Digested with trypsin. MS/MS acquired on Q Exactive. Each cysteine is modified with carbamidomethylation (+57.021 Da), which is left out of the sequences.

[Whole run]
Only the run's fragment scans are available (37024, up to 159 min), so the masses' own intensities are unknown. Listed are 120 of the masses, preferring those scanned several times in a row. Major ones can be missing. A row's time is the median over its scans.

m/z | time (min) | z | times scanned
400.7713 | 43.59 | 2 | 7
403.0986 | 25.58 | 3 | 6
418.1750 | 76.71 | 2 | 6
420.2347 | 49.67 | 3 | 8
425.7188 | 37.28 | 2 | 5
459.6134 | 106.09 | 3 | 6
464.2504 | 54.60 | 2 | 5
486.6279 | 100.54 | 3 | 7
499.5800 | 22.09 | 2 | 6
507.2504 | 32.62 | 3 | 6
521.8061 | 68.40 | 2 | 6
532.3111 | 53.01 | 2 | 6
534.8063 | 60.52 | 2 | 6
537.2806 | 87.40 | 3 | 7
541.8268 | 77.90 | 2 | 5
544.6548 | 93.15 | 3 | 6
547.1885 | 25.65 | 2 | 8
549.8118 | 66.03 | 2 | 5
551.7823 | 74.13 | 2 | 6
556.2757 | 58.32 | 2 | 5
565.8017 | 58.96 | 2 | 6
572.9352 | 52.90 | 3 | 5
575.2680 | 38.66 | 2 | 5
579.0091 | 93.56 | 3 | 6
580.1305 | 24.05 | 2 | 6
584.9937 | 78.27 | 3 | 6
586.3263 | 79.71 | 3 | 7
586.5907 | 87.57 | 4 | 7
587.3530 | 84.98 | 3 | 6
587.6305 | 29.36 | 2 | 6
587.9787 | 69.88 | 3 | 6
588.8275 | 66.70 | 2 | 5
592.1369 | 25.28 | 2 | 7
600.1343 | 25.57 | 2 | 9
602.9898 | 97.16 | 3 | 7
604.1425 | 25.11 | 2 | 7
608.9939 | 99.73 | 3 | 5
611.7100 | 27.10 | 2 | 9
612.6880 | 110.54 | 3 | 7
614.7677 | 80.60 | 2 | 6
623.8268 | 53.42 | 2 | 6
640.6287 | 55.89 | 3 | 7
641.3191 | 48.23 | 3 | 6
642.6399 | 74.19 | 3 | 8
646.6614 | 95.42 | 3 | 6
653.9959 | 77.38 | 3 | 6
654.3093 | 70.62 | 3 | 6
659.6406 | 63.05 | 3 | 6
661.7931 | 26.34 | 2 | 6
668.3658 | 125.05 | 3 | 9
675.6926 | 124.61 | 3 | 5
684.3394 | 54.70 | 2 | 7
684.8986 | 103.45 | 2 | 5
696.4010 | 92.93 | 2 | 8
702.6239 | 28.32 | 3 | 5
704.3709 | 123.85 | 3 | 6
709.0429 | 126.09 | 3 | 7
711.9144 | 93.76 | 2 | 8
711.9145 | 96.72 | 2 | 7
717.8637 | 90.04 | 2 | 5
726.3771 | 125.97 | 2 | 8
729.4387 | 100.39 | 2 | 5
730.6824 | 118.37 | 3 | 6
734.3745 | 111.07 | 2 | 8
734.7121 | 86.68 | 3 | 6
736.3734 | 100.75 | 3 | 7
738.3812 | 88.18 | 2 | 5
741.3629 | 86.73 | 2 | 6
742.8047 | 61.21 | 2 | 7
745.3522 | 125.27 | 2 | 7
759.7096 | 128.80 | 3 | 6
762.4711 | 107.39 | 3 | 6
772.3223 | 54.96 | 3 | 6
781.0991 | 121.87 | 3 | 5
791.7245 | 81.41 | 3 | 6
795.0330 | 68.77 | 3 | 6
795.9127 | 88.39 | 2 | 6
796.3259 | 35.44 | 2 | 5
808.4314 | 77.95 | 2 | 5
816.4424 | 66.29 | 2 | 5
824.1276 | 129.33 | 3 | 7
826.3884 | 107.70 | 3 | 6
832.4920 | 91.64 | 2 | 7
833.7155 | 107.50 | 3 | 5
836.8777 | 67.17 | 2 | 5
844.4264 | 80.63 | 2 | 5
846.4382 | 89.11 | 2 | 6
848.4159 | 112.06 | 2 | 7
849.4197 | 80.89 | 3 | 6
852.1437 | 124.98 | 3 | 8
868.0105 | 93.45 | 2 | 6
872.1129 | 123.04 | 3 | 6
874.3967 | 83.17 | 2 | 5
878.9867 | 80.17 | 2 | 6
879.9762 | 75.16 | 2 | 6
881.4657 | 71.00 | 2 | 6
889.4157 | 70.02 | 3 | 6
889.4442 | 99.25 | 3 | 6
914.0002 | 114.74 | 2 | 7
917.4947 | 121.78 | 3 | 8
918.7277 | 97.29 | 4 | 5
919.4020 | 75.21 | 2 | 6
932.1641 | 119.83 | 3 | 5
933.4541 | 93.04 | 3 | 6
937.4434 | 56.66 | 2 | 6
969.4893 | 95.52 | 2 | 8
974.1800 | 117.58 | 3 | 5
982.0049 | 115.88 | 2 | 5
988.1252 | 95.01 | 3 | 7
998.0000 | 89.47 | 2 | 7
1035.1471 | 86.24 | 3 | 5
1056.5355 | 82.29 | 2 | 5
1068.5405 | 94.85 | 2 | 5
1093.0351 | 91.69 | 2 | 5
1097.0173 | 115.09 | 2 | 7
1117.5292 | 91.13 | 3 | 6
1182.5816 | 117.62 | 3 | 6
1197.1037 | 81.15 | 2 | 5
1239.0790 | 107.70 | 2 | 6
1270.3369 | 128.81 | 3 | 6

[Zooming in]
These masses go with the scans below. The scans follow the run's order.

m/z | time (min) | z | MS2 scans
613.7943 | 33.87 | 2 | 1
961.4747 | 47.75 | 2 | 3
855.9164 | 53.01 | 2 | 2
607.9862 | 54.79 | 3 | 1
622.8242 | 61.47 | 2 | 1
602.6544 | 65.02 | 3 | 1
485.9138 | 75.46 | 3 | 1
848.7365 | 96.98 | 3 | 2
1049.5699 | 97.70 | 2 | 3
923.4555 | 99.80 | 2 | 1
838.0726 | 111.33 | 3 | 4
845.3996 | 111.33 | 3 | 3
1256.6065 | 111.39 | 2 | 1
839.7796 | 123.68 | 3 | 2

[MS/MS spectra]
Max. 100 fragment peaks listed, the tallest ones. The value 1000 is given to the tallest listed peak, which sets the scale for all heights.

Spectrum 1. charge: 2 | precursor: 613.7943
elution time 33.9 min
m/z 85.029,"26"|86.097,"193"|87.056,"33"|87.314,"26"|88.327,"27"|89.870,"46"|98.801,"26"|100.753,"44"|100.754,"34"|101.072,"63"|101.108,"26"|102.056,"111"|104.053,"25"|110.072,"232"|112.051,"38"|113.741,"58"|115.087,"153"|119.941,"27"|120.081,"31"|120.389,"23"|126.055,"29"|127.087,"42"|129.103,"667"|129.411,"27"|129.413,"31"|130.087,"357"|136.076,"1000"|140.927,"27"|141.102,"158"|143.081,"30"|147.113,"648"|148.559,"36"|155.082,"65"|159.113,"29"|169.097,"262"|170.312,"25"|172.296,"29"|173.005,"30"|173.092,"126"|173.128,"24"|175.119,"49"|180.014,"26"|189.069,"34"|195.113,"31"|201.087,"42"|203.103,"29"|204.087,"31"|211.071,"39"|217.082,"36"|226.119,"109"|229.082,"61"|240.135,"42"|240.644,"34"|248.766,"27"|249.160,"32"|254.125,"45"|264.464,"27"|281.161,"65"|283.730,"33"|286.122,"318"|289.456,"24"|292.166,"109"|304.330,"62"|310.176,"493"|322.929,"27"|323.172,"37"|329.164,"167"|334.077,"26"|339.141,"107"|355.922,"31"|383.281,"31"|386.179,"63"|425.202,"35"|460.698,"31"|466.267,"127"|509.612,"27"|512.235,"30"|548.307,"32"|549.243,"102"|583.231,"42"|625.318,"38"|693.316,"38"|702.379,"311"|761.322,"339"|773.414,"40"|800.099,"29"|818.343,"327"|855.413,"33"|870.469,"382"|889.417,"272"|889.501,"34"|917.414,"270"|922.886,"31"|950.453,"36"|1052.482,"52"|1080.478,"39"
Rank 1: NRDYPDGVYK [0.99]
What each peak is: 147.113 y1 | 310.176 y2 | 466.267 y4 | 386.179 b3 | 549.243 b4 | 761.322 b6 | 818.343 b7 | 917.414 b8 | 1080.478 b9 | 129.103 y1-H2O | 130.087 y1-NH3 | 292.166 y2-H2O | 254.125 b2-NH3 | 87.056 a1 | 889.417 a8 | 1052.482 a9 | 101.108 immonium K | 136.076 immonium Y
Likely also present: MGPAPAPGTSNVK (2+, m/z 613.81): 189.069 b2 | 286.122 b3 | 548.307 y5 | 702.379 y7 | 773.414 y8 | 870.469 y9

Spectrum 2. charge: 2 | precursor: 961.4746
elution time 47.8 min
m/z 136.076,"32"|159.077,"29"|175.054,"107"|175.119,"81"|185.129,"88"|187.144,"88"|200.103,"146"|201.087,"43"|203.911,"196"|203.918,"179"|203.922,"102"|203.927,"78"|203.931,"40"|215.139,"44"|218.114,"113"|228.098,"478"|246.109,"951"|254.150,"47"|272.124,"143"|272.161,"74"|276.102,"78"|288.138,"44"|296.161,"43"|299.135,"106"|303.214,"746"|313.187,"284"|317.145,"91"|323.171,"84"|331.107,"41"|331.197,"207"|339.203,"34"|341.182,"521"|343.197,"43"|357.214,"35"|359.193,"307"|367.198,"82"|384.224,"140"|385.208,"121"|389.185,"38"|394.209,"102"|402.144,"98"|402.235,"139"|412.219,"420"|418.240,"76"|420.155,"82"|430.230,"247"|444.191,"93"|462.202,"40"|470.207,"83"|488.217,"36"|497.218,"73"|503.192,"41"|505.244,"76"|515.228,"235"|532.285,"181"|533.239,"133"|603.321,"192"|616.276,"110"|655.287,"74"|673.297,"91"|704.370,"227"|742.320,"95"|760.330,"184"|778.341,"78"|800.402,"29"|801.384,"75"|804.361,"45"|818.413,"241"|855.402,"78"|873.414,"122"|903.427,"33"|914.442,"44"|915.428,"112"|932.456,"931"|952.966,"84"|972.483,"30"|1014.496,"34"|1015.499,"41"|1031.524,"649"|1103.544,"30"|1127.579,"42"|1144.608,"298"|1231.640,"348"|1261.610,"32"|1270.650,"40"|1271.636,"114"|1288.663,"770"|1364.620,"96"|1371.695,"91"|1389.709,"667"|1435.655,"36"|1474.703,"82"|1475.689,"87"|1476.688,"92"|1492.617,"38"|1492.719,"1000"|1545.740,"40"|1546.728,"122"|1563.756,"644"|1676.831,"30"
Rank 1: no reliable match

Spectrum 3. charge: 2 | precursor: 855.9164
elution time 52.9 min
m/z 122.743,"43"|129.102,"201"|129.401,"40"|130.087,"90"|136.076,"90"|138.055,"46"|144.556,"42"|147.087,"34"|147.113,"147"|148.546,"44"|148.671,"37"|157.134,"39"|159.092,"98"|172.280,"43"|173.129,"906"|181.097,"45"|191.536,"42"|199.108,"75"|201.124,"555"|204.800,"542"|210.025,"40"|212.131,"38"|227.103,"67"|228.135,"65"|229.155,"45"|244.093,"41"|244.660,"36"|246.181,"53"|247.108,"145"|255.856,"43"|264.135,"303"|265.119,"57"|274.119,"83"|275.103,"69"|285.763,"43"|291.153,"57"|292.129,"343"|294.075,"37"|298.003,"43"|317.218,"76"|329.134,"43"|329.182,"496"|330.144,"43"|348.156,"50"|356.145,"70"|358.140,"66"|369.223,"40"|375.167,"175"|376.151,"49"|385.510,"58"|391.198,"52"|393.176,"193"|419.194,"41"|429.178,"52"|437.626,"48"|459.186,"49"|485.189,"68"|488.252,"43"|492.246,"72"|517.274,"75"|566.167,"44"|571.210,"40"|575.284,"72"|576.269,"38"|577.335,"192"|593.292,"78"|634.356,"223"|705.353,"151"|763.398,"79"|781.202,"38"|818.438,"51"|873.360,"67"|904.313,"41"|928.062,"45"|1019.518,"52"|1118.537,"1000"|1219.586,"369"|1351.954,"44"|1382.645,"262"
Rank 1: TVQYTPEEEGPYAVK [0.99]
What each peak is: 147.113 y1 | 246.181 y2 | 317.218 y3 | 577.335 y5 | 634.356 y6 | 763.398 y7 | 1118.537 y10 | 1219.586 y11 | 1382.645 y12 | 201.124 b2 | 329.182 b3 | 492.246 b4 | 593.292 b5 | 129.102 y1-H2O | 130.087 y1-NH3 | 229.155 y2-NH3 | 575.284 b5-H2O | 576.269 b5-NH3 | 173.129 a2 | 181.097 internal-TP-H2O | 199.108 internal-TP | 227.103 internal-PE | 228.135 internal-VQ | 247.108 internal-YT-H2O | 264.135 internal-QY-CO | 265.119 internal-YT | 292.129 internal-QY | 356.145 internal-PEE | 375.167 internal-QYT-H2O | 391.198 internal-VQY | 393.176 internal-QYT | 485.189 internal-PEEE | 136.076 immonium Y

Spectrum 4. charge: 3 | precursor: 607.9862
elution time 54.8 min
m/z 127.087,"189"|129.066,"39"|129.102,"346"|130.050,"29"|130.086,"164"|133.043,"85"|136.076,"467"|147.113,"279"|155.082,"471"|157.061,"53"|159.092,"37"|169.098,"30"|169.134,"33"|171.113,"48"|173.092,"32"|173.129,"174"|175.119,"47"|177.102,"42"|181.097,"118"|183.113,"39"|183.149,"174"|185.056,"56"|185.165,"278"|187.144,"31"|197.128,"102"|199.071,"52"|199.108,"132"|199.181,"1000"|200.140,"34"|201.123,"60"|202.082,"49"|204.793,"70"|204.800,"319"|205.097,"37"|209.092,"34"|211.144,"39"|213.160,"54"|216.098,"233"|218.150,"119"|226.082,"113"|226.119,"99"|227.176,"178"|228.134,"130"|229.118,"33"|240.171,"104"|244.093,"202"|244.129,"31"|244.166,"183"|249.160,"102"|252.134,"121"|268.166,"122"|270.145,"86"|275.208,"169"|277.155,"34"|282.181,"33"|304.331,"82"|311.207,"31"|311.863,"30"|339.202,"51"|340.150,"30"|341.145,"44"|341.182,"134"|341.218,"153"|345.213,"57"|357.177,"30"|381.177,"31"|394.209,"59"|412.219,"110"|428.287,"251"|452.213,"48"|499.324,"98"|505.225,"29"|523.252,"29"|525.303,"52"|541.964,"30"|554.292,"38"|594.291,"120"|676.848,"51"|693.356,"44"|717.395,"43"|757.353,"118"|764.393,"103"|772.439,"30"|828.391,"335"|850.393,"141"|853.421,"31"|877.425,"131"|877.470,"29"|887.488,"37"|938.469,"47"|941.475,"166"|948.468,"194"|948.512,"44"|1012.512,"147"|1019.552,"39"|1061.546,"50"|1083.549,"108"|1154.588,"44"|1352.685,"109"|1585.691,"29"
Rank 1: IINEPTAAAIAYGM(ox)DKK [0.99]
What each peak is: 147.113 y1 | 275.208 y2 | 594.291 y5 | 757.353 y6 | 828.391 y7 | 941.475 y8 | 1012.512 y9 | 1083.549 y10 | 1154.588 y11 | 1352.685 y13 | 676.848 y13++ | 227.176 b2 | 341.218 b3 | 129.102 y1-H2O | 130.086 y1-NH3 | 693.356 y6-CH4SO | 764.393 y7-CH4SO | 948.512 y9-CH4SO | 1019.552 y10-CH4SO | 199.181 a2 | 226.119 internal-TAA-H2O | 244.129 internal-TAA | 252.134 internal-PTA-H2O | 270.145 internal-PTA | 341.145 internal-NEP | 341.182 internal-PTAA | 357.177 internal-INE | 412.219 internal-PTAAA | 525.303 internal-PTAAAI | 136.076 immonium Y
Likely also present: GPIACGIMATPK (2+, m/z 608.32): 155.082 b2 | 244.166 y2 | 268.166 b3 | 339.202 b4 | 345.213 y3 | 717.395 y7 | 877.425 y8 | 948.468 y9 | 1061.546 y10

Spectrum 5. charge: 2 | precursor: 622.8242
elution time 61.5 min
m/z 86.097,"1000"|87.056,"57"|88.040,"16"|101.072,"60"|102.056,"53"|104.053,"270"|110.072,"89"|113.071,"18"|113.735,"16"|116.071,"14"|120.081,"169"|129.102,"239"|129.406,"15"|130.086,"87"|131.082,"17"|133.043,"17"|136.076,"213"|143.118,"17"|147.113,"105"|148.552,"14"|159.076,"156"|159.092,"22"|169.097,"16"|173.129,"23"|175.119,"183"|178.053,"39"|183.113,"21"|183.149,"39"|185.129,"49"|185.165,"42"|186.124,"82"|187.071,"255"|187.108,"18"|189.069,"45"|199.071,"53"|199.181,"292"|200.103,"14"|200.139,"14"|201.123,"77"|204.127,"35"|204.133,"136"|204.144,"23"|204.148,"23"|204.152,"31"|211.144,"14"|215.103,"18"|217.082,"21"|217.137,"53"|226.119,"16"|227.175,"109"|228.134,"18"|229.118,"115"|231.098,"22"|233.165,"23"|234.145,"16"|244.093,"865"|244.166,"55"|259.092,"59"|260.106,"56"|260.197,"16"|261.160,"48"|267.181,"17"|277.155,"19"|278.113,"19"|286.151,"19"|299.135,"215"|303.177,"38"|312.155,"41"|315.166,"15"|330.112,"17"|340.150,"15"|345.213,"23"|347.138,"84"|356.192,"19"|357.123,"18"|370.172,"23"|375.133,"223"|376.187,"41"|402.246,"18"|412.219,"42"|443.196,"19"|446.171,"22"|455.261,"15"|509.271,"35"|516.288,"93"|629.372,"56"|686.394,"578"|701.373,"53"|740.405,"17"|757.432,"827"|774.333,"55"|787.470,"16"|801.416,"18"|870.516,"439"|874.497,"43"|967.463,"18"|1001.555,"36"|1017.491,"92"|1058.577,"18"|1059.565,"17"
Rank 1: DAGMIAGLNVQR [0.99]
What each peak is: 175.119 y1 | 303.177 y2 | 402.246 y3 | 516.288 y4 | 629.372 y5 | 686.394 y6 | 757.432 y7 | 870.516 y8 | 1001.555 y9 | 1058.577 y10 | 187.071 b2 | 244.093 b3 | 375.133 b4 | 286.151 y2-NH3 | 740.405 y7-NH3 | 357.123 b4-H2O | 88.040 a1 | 159.076 a2 | 347.138 a4 | 185.129 internal-IA | 189.069 internal-GM | 200.139 internal-LN-CO | 228.134 internal-LN | 260.106 internal-AGM | 356.192 internal-AGLN | 455.261 internal-LNVQ | 86.097 immonium L/I | 87.056 immonium N | 101.072 immonium Q | 104.053 immonium M

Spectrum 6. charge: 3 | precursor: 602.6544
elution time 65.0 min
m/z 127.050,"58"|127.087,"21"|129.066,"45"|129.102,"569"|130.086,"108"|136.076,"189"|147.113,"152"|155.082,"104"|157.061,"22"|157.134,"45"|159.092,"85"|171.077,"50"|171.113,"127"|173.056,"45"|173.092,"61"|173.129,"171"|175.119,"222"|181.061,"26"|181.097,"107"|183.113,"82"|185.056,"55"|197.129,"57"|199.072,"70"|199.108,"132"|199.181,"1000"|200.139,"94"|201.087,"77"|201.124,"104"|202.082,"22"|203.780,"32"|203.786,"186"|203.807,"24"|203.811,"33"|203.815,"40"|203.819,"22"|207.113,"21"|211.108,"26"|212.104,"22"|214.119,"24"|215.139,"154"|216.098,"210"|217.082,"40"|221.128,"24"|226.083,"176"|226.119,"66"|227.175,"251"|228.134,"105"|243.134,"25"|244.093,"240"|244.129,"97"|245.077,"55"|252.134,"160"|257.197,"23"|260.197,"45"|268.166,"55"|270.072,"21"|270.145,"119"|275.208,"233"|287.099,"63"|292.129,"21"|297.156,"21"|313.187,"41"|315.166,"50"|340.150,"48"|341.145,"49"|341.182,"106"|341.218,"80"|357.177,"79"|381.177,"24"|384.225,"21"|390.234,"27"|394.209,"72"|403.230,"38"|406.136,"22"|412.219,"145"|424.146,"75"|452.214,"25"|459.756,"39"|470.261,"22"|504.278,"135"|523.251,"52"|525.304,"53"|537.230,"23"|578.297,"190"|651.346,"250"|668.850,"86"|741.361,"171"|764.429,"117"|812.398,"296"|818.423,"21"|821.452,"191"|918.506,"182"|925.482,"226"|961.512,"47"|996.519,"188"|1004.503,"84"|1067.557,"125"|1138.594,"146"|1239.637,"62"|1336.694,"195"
Against scan 4, this peptide measures about 16.00 Da lighter. Recurring here: scan 4's b2, b3, y1 and y2. Moved by the same mass: scan 4's y5 to 578.297, y6 to 741.361, y7 to 812.398, y8 to 925.482, y9 to 996.519.
Rank 1: IINEPTAAAIAYGMDKK [0.99]
What each peak is: 147.113 y1 | 275.208 y2 | 390.234 y3 | 578.297 y5 | 741.361 y6 | 812.398 y7 | 925.482 y8 | 996.519 y9 | 1067.557 y10 | 1138.594 y11 | 1239.637 y12 | 1336.694 y13 | 668.850 y13++ | 227.175 b2 | 341.218 b3 | 470.261 b4 | 129.102 y1-H2O | 130.086 y1-NH3 | 257.197 y2-H2O | 252.134 y4-H2O++ | 199.181 a2 | 155.082 internal-TA-H2O | 171.113 internal-PT-CO | 173.092 internal-TA | 181.097 internal-PT-H2O | 199.108 internal-PT | 200.139 internal-IN-CO | 214.119 internal-AAA | 216.098 internal-NE-CO | 226.083 internal-NE-H2O | 228.134 internal-IN | 244.093 internal-NE | 244.129 internal-DK | 270.145 internal-PTA | 292.129 internal-AYG | 315.166 internal-TAAA | 341.145 internal-NEP | 341.182 internal-PTAA | 357.177 internal-INE | 412.219 internal-PTAAA | 525.304 internal-PTAAAI | 136.076 immonium Y

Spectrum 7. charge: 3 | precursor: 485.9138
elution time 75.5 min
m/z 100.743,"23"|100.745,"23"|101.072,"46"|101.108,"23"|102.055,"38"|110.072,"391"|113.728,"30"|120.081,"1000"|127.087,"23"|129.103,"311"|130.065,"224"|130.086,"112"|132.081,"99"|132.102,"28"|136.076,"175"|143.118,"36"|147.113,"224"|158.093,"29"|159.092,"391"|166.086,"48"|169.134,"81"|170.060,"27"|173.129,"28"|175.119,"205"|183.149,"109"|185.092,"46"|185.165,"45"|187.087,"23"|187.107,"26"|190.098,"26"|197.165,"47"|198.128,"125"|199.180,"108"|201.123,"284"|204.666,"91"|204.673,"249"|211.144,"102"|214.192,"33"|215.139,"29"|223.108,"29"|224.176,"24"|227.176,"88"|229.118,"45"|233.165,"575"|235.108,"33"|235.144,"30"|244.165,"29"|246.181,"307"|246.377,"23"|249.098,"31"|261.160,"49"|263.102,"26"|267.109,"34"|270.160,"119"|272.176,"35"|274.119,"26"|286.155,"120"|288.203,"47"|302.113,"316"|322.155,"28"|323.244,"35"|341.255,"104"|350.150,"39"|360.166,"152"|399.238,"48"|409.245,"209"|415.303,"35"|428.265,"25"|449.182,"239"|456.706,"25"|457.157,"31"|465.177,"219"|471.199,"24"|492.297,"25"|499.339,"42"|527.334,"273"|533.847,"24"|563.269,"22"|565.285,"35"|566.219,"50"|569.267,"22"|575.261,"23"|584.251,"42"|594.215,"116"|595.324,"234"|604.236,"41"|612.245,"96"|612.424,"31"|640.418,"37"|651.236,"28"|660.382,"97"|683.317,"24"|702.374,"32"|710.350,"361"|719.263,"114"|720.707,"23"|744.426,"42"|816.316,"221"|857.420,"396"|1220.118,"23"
Rank 1: KLVWIPDDEHGF [0.98]
What each peak is: 166.086 y1 | 223.108 y2 | 360.166 y3 | 604.236 y5 | 719.263 y6 | 816.316 y7 | 341.255 b3 | 527.334 b4 | 640.418 b5 | 471.199 y4-H2O | 224.176 b2-H2O | 323.244 b3-H2O | 101.108 a1 | 214.192 a2 | 499.339 a4 | 612.424 a5 | 399.238 internal-LVW | 457.157 internal-PDDE | 594.215 internal-PDDEH | 651.236 internal-PDDEHG | 102.055 immonium E | 110.072 immonium H | 120.081 immonium F | 159.092 immonium W

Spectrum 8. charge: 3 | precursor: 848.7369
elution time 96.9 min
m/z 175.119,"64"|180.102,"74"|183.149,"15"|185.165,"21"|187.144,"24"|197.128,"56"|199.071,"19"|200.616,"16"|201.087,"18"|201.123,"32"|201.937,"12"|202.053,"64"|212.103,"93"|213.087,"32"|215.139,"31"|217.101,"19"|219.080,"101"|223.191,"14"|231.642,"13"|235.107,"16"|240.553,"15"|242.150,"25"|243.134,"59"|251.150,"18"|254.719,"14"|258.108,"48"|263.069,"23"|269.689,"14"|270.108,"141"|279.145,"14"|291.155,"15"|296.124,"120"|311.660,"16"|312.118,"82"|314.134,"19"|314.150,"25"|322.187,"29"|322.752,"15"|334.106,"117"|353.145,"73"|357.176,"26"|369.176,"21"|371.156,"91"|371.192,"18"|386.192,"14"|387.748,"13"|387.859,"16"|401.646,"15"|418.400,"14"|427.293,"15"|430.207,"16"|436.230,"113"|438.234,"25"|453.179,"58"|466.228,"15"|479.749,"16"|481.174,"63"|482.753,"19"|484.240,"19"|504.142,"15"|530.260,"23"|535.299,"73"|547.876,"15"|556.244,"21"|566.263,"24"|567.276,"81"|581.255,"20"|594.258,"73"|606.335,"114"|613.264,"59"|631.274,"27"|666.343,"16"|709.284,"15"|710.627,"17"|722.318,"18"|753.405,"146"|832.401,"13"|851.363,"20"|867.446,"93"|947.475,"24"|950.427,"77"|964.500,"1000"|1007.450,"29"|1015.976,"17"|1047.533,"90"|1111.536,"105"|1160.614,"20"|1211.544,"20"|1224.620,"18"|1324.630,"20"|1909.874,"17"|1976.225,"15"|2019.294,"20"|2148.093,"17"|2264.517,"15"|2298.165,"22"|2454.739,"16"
Rank 1: AM(ox)DFLQEVGPDTLM(ox)PNFAVNFR [0.99]
What each peak is: 175.119 y1 | 322.187 y2 | 436.230 y3 | 535.299 y4 | 606.335 y5 | 753.405 y6 | 867.446 y7 | 964.500 y8 | 482.753 y8++ | 1111.536 y9 | 1224.620 y10 | 219.080 b2 | 334.106 b3 | 481.174 b4 | 594.258 b5 | 722.318 b6 | 851.363 b7 | 950.427 b8 | 1007.450 b9 | 947.475 y8-NH3 | 1047.533 y9-CH4SO | 1160.614 y10-CH4SO | 270.108 b3-CH4SO | 530.260 b5-CH4SO | 453.179 a4 | 566.263 a5 | 187.144 internal-TL-CO | 197.128 internal-TL-H2O | 212.103 internal-PN | 213.087 internal-PD | 215.139 internal-TL | 242.150 internal-LQ | 258.108 internal-QE | 263.069 internal-M(ox)D | 296.124 internal-PDT-H2O | 314.134 internal-PDT | 357.176 internal-QEV | 369.176 internal-VGPD | 371.156 internal-GPDT | 371.192 internal-LQE | 430.207 internal-PNFA

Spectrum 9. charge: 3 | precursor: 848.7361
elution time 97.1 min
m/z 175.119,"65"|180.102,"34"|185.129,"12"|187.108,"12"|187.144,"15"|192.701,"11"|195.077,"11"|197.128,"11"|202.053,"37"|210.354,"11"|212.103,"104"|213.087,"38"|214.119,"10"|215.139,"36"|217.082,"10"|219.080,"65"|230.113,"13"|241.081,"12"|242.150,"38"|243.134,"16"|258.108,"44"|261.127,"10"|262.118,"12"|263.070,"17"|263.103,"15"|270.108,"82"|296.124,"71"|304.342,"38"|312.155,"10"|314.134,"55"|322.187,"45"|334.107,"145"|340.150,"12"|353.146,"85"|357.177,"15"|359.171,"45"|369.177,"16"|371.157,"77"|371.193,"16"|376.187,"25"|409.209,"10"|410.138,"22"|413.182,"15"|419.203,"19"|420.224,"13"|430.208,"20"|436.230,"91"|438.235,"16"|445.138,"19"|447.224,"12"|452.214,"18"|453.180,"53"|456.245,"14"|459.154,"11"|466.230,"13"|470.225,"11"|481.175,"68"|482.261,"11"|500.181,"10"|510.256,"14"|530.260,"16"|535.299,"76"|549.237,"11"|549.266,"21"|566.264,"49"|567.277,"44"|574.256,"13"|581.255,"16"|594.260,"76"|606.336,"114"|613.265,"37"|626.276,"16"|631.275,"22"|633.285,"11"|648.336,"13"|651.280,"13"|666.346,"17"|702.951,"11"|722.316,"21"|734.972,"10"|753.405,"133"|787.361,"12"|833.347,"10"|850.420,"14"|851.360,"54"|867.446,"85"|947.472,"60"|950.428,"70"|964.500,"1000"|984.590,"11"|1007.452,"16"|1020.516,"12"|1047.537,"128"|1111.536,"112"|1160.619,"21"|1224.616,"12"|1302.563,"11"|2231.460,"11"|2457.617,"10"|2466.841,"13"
The same precursor as scan 8 and at about the same time. Shared peaks include scan 8's y3, y4, y5, y6, y7, y8, y9 and y10.
Rank 1: AM(ox)DFLQEVGPDTLM(ox)PNFAVNFR [0.99]
What each peak is: 175.119 y1 | 322.187 y2 | 436.230 y3 | 535.299 y4 | 606.336 y5 | 753.405 y6 | 867.446 y7 | 964.500 y8 | 1111.536 y9 | 1224.616 y10 | 219.080 b2 | 334.107 b3 | 481.175 b4 | 594.260 b5 | 722.316 b6 | 851.360 b7 | 950.428 b8 | 1007.452 b9 | 419.203 y3-NH3 | 850.420 y7-NH3 | 947.472 y8-NH3 | 1047.537 y9-CH4SO | 1160.619 y10-CH4SO | 270.108 b3-CH4SO | 530.260 b5-CH4SO | 787.361 b7-CH4SO | 833.347 b7-H2O | 1302.563 b12-H2O | 453.180 a4 | 566.264 a5 | 187.144 internal-TL-CO | 197.128 internal-TL-H2O | 212.103 internal-PN | 213.087 internal-PD | 214.119 internal-VN | 215.139 internal-TL | 217.082 internal-DT | 230.113 internal-QE-CO | 242.150 internal-LQ | 258.108 internal-QE | 261.127 internal-LM(ox) | 262.118 internal-NF | 263.070 internal-M(ox)D | 263.103 internal-DF | 296.124 internal-PDT-H2O | 314.134 internal-PDT | 357.177 internal-QEV | 359.171 internal-PNF | 369.177 internal-VGPD | 371.157 internal-GPDT | 371.193 internal-LQE | 376.187 internal-DFL | 410.138 internal-M(ox)DF | 430.208 internal-PNFA | 574.256 internal-PDTLM(ox)

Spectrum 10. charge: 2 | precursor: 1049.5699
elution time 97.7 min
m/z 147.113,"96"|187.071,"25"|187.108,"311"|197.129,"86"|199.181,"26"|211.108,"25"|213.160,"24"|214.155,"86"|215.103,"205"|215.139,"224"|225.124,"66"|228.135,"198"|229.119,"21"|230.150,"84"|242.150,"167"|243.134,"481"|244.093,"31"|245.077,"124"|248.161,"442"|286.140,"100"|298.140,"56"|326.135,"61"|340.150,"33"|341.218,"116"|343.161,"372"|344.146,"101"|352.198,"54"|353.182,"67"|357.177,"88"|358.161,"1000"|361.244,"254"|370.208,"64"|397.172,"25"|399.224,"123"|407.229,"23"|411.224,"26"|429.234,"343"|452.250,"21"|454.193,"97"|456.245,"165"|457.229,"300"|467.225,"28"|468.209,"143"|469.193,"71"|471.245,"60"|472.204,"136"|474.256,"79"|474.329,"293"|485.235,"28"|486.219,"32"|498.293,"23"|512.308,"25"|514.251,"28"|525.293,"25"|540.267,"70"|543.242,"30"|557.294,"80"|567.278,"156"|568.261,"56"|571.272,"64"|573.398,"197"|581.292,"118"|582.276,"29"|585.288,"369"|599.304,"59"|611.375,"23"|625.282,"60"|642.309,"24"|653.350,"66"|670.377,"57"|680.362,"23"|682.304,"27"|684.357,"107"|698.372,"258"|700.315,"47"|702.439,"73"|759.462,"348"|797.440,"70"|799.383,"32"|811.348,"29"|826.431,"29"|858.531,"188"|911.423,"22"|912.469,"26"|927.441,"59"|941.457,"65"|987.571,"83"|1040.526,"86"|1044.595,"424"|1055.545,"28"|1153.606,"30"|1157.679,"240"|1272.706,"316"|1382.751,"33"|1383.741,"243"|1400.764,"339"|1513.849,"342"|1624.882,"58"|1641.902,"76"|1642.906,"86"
Rank 1: unidentified

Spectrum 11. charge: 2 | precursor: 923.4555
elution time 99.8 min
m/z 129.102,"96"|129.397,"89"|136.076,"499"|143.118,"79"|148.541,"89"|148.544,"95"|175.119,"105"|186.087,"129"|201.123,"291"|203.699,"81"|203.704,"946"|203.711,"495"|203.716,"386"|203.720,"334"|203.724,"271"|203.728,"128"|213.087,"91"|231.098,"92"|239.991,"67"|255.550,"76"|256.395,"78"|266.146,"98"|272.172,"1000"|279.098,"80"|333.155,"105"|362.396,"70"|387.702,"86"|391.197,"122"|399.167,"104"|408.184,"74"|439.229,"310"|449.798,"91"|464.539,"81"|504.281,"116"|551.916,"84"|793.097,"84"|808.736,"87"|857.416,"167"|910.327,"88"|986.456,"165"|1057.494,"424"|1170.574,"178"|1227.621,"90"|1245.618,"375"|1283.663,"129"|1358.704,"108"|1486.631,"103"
Rank 1: QGFTELLAEGFVDTYR [0.99]
What each peak is: 175.119 y1 | 439.229 y3 | 857.416 y7 | 986.456 y8 | 1057.494 y9 | 1170.574 y10 | 1283.663 y11 | 186.087 b2 | 333.155 b3 | 136.076 immonium Y

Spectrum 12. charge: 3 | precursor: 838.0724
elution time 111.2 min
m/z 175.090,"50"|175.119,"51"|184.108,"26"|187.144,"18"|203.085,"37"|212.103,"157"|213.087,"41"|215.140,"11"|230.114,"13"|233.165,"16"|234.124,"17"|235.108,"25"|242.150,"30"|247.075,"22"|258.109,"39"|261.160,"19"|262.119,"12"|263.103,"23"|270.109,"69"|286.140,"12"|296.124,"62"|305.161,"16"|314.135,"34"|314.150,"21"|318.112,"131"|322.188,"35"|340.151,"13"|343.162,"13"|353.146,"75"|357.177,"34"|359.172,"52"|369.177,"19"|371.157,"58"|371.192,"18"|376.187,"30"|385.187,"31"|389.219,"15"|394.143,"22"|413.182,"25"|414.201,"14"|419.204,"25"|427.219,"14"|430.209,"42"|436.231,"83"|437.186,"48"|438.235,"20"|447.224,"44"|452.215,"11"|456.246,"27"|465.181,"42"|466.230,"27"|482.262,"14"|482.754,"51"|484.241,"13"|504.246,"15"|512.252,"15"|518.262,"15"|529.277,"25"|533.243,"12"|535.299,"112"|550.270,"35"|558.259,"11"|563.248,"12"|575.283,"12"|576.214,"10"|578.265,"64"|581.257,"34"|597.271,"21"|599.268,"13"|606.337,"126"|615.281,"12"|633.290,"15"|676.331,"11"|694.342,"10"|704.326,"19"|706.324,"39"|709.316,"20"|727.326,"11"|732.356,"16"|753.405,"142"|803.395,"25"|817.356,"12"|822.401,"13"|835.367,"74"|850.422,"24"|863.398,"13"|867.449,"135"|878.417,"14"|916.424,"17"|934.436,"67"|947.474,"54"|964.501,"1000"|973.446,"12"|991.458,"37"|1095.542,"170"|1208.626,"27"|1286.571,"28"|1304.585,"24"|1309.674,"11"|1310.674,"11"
Compared with scan 9, this peptide measures about 31.99 Da lighter. Recurring here: that scan's y1, y2, y3, y4, y5, y6, y7 and y8.
Rank 1: AMDFLQEVGPDTLMPNFAVNFR [0.99]
What each peak is: 175.119 y1 | 322.188 y2 | 436.231 y3 | 535.299 y4 | 606.337 y5 | 753.405 y6 | 867.449 y7 | 964.501 y8 | 482.754 y8++ | 1095.542 y9 | 1208.626 y10 | 1309.674 y11 | 203.085 b2 | 318.112 b3 | 465.181 b4 | 578.265 b5 | 706.324 b6 | 835.367 b7 | 934.436 b8 | 991.458 b9 | 1304.585 b12 | 305.161 y2-NH3 | 419.204 y3-NH3 | 850.422 y7-NH3 | 947.474 y8-NH3 | 817.356 b7-H2O | 916.424 b8-H2O | 973.446 b9-H2O | 1286.571 b12-H2O | 175.090 a2 | 437.186 a4 | 550.270 a5 | 184.108 internal-PN-CO | 187.144 internal-TL-CO | 212.103 internal-PN | 213.087 internal-PD | 215.140 internal-TL | 230.114 internal-QE-CO | 233.165 internal-FL-CO | 234.124 internal-NF-CO | 235.108 internal-DF-CO | 242.150 internal-LQ | 247.075 internal-MD | 258.109 internal-QE | 261.160 internal-FL | 262.119 internal-NF | 263.103 internal-DF | 270.109 internal-GPD | 286.140 internal-EVG | 296.124 internal-PDT-H2O | 314.135 internal-PDT | 357.177 internal-QEV | 359.172 internal-PNF | 369.177 internal-VGPD | 371.157 internal-GPDT | 371.192 internal-LQE | 376.187 internal-DFL | 389.219 internal-FLQ | 394.143 internal-MDF | 414.201 internal-QEVG | 427.219 internal-PDTL | 430.209 internal-PNFA | 504.246 internal-DFLQ | 518.262 internal-FLQE | 529.277 internal-PNFAV | 558.259 internal-PDTLM | 1310.674 y11 isotope

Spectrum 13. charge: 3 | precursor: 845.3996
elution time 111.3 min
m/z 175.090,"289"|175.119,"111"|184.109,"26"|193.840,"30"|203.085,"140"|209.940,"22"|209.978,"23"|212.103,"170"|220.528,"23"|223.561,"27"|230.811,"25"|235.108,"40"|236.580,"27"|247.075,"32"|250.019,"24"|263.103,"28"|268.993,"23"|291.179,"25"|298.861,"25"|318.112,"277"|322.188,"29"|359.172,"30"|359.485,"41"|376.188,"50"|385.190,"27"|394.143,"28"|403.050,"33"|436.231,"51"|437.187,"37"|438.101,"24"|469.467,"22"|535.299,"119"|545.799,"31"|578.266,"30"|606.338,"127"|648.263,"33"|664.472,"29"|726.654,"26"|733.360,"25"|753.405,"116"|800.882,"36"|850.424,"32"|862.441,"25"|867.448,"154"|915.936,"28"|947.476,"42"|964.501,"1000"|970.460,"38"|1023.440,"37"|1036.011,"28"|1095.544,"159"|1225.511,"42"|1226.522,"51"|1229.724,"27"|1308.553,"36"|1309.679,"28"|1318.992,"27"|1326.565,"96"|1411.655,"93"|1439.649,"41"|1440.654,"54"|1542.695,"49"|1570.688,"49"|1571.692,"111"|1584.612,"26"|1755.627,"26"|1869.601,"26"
Relative to scan 12, the neutral mass is about 21.98 Da heavier. The peaks in common include that scan's y3, y4, y5, y6, y7, y8, y9 and y11. Moved by the same mass: scan 12's b12 to 1326.565.
Rank 1: AMDFLQEVGPDTLMPNFAVNFR and a sodium ion in place of a proton (+21.982 Da), position not fixed by the fragments [0.90]
What each peak is: 175.119 y1 | 322.188 y2 | 436.231 y3 | 535.299 y4 | 606.338 y5 | 753.405 y6 | 867.448 y7 | 964.501 y8 | 1095.544 y9 | 1309.679 y11 | 800.882 y14++ | 850.424 y15++ | 203.085 b2 | 318.112 b3 | 578.266 b5 | 1225.511 b11 | 1326.565 b12 | 1439.649 b13 | 1570.688 b14 | 947.476 y8-NH3 | 970.460 y17-NH3++ | 1308.553 b12-H2O | 175.090 a2 | 1411.655 a13 | 1542.695 a14 | 184.109 internal-PN-CO | 212.103 internal-PN | 235.108 internal-DF-CO | 247.075 internal-MD | 263.103 internal-DF | 359.172 internal-PNF | 376.188 internal-DFL | 394.143 internal-MDF | 1226.522 b11 isotope | 1440.654 b13 isotope

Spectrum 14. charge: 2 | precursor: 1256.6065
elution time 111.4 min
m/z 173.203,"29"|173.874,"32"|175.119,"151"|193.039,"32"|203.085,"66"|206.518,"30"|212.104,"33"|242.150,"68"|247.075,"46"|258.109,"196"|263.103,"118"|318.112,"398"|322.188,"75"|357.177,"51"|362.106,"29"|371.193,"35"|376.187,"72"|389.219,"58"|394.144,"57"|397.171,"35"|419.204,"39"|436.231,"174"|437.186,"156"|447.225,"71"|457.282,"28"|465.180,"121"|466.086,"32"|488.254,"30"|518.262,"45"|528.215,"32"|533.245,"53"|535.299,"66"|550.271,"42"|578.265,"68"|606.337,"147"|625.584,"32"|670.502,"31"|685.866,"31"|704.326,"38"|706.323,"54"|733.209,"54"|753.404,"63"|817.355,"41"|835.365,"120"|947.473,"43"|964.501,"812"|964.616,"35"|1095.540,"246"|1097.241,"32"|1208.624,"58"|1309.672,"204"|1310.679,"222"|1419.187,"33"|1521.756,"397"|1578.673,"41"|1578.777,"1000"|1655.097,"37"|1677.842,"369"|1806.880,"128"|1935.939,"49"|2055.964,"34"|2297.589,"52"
The same neutral mass as scan 12, in a different charge state and at about the same time. The peaks in common include that scan's y3, y4, y5, y6, y8, y9, y10 and y11.
Rank 1: AMDFLQEVGPDTLMPNFAVNFR [0.99]
What each peak is: 175.119 y1 | 322.188 y2 | 436.231 y3 | 535.299 y4 | 606.337 y5 | 753.404 y6 | 964.501 y8 | 1095.540 y9 | 1208.624 y10 | 1309.672 y11 | 1521.756 y13 | 1578.777 y14 | 1677.842 y15 | 1806.880 y16 | 203.085 b2 | 318.112 b3 | 465.180 b4 | 578.265 b5 | 706.323 b6 | 835.365 b7 | 419.204 y3-NH3 | 947.473 y8-NH3 | 817.355 b7-H2O | 437.186 a4 | 550.271 a5 | 212.104 internal-PN | 242.150 internal-LQ | 247.075 internal-MD | 258.109 internal-QE | 263.103 internal-DF | 357.177 internal-QEV | 371.193 internal-LQE | 376.187 internal-DFL | 389.219 internal-FLQ | 394.144 internal-MDF | 518.262 internal-FLQE | 1310.679 y11 isotope

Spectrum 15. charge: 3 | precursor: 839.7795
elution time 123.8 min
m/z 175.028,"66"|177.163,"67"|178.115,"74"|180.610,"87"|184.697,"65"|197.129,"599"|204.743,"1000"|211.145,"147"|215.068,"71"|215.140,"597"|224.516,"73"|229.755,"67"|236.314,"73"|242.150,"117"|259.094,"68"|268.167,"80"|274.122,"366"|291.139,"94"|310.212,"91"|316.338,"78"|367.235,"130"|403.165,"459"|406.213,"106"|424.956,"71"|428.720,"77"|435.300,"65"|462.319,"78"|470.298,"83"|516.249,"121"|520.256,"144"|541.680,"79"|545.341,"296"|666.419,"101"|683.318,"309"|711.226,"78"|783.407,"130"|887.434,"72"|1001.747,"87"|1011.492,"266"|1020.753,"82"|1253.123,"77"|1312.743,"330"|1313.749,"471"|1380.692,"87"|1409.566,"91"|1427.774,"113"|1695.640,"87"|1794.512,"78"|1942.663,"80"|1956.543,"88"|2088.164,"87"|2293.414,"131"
Rank 1: LCELPVAVAAIQQLSQIYNCVK [0.90]
What each peak is: 406.213 y3 | 520.256 y4 | 683.318 y5 | 1011.492 y8 | 1380.692 y11 | 274.122 b2 | 403.165 b3 | 516.249 b4 | 783.407 b7 | 242.150 internal-AVA | 268.167 internal-PVA | 310.212 internal-LPV | 367.235 internal-PVAV

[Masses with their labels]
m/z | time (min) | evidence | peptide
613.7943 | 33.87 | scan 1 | NRDYPDGVYK
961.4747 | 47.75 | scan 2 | unassigned
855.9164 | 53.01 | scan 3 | TVQYTPEEEGPYAVK
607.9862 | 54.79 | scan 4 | IINEPTAAAIAYGM(ox)DKK
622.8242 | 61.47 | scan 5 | DAGMIAGLNVQR
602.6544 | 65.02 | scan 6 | IINEPTAAAIAYGMDKK
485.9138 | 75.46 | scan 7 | KLVWIPDDEHGF
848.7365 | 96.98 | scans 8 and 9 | AM(ox)DFLQEVGPDTLM(ox)PNFAVNFR
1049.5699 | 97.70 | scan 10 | unassigned
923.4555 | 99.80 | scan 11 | QGFTELLAEGFVDTYR
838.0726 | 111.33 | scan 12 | AMDFLQEVGPDTLMPNFAVNFR
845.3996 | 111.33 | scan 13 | AMDFLQEVGPDTLMPNFAVNFR with a sodium ion in place of a proton (+21.982 Da); the site is not settled
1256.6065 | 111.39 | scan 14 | AMDFLQEVGPDTLMPNFAVNFR
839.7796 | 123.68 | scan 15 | LCELPVAVAAIQQLSQIYNCVK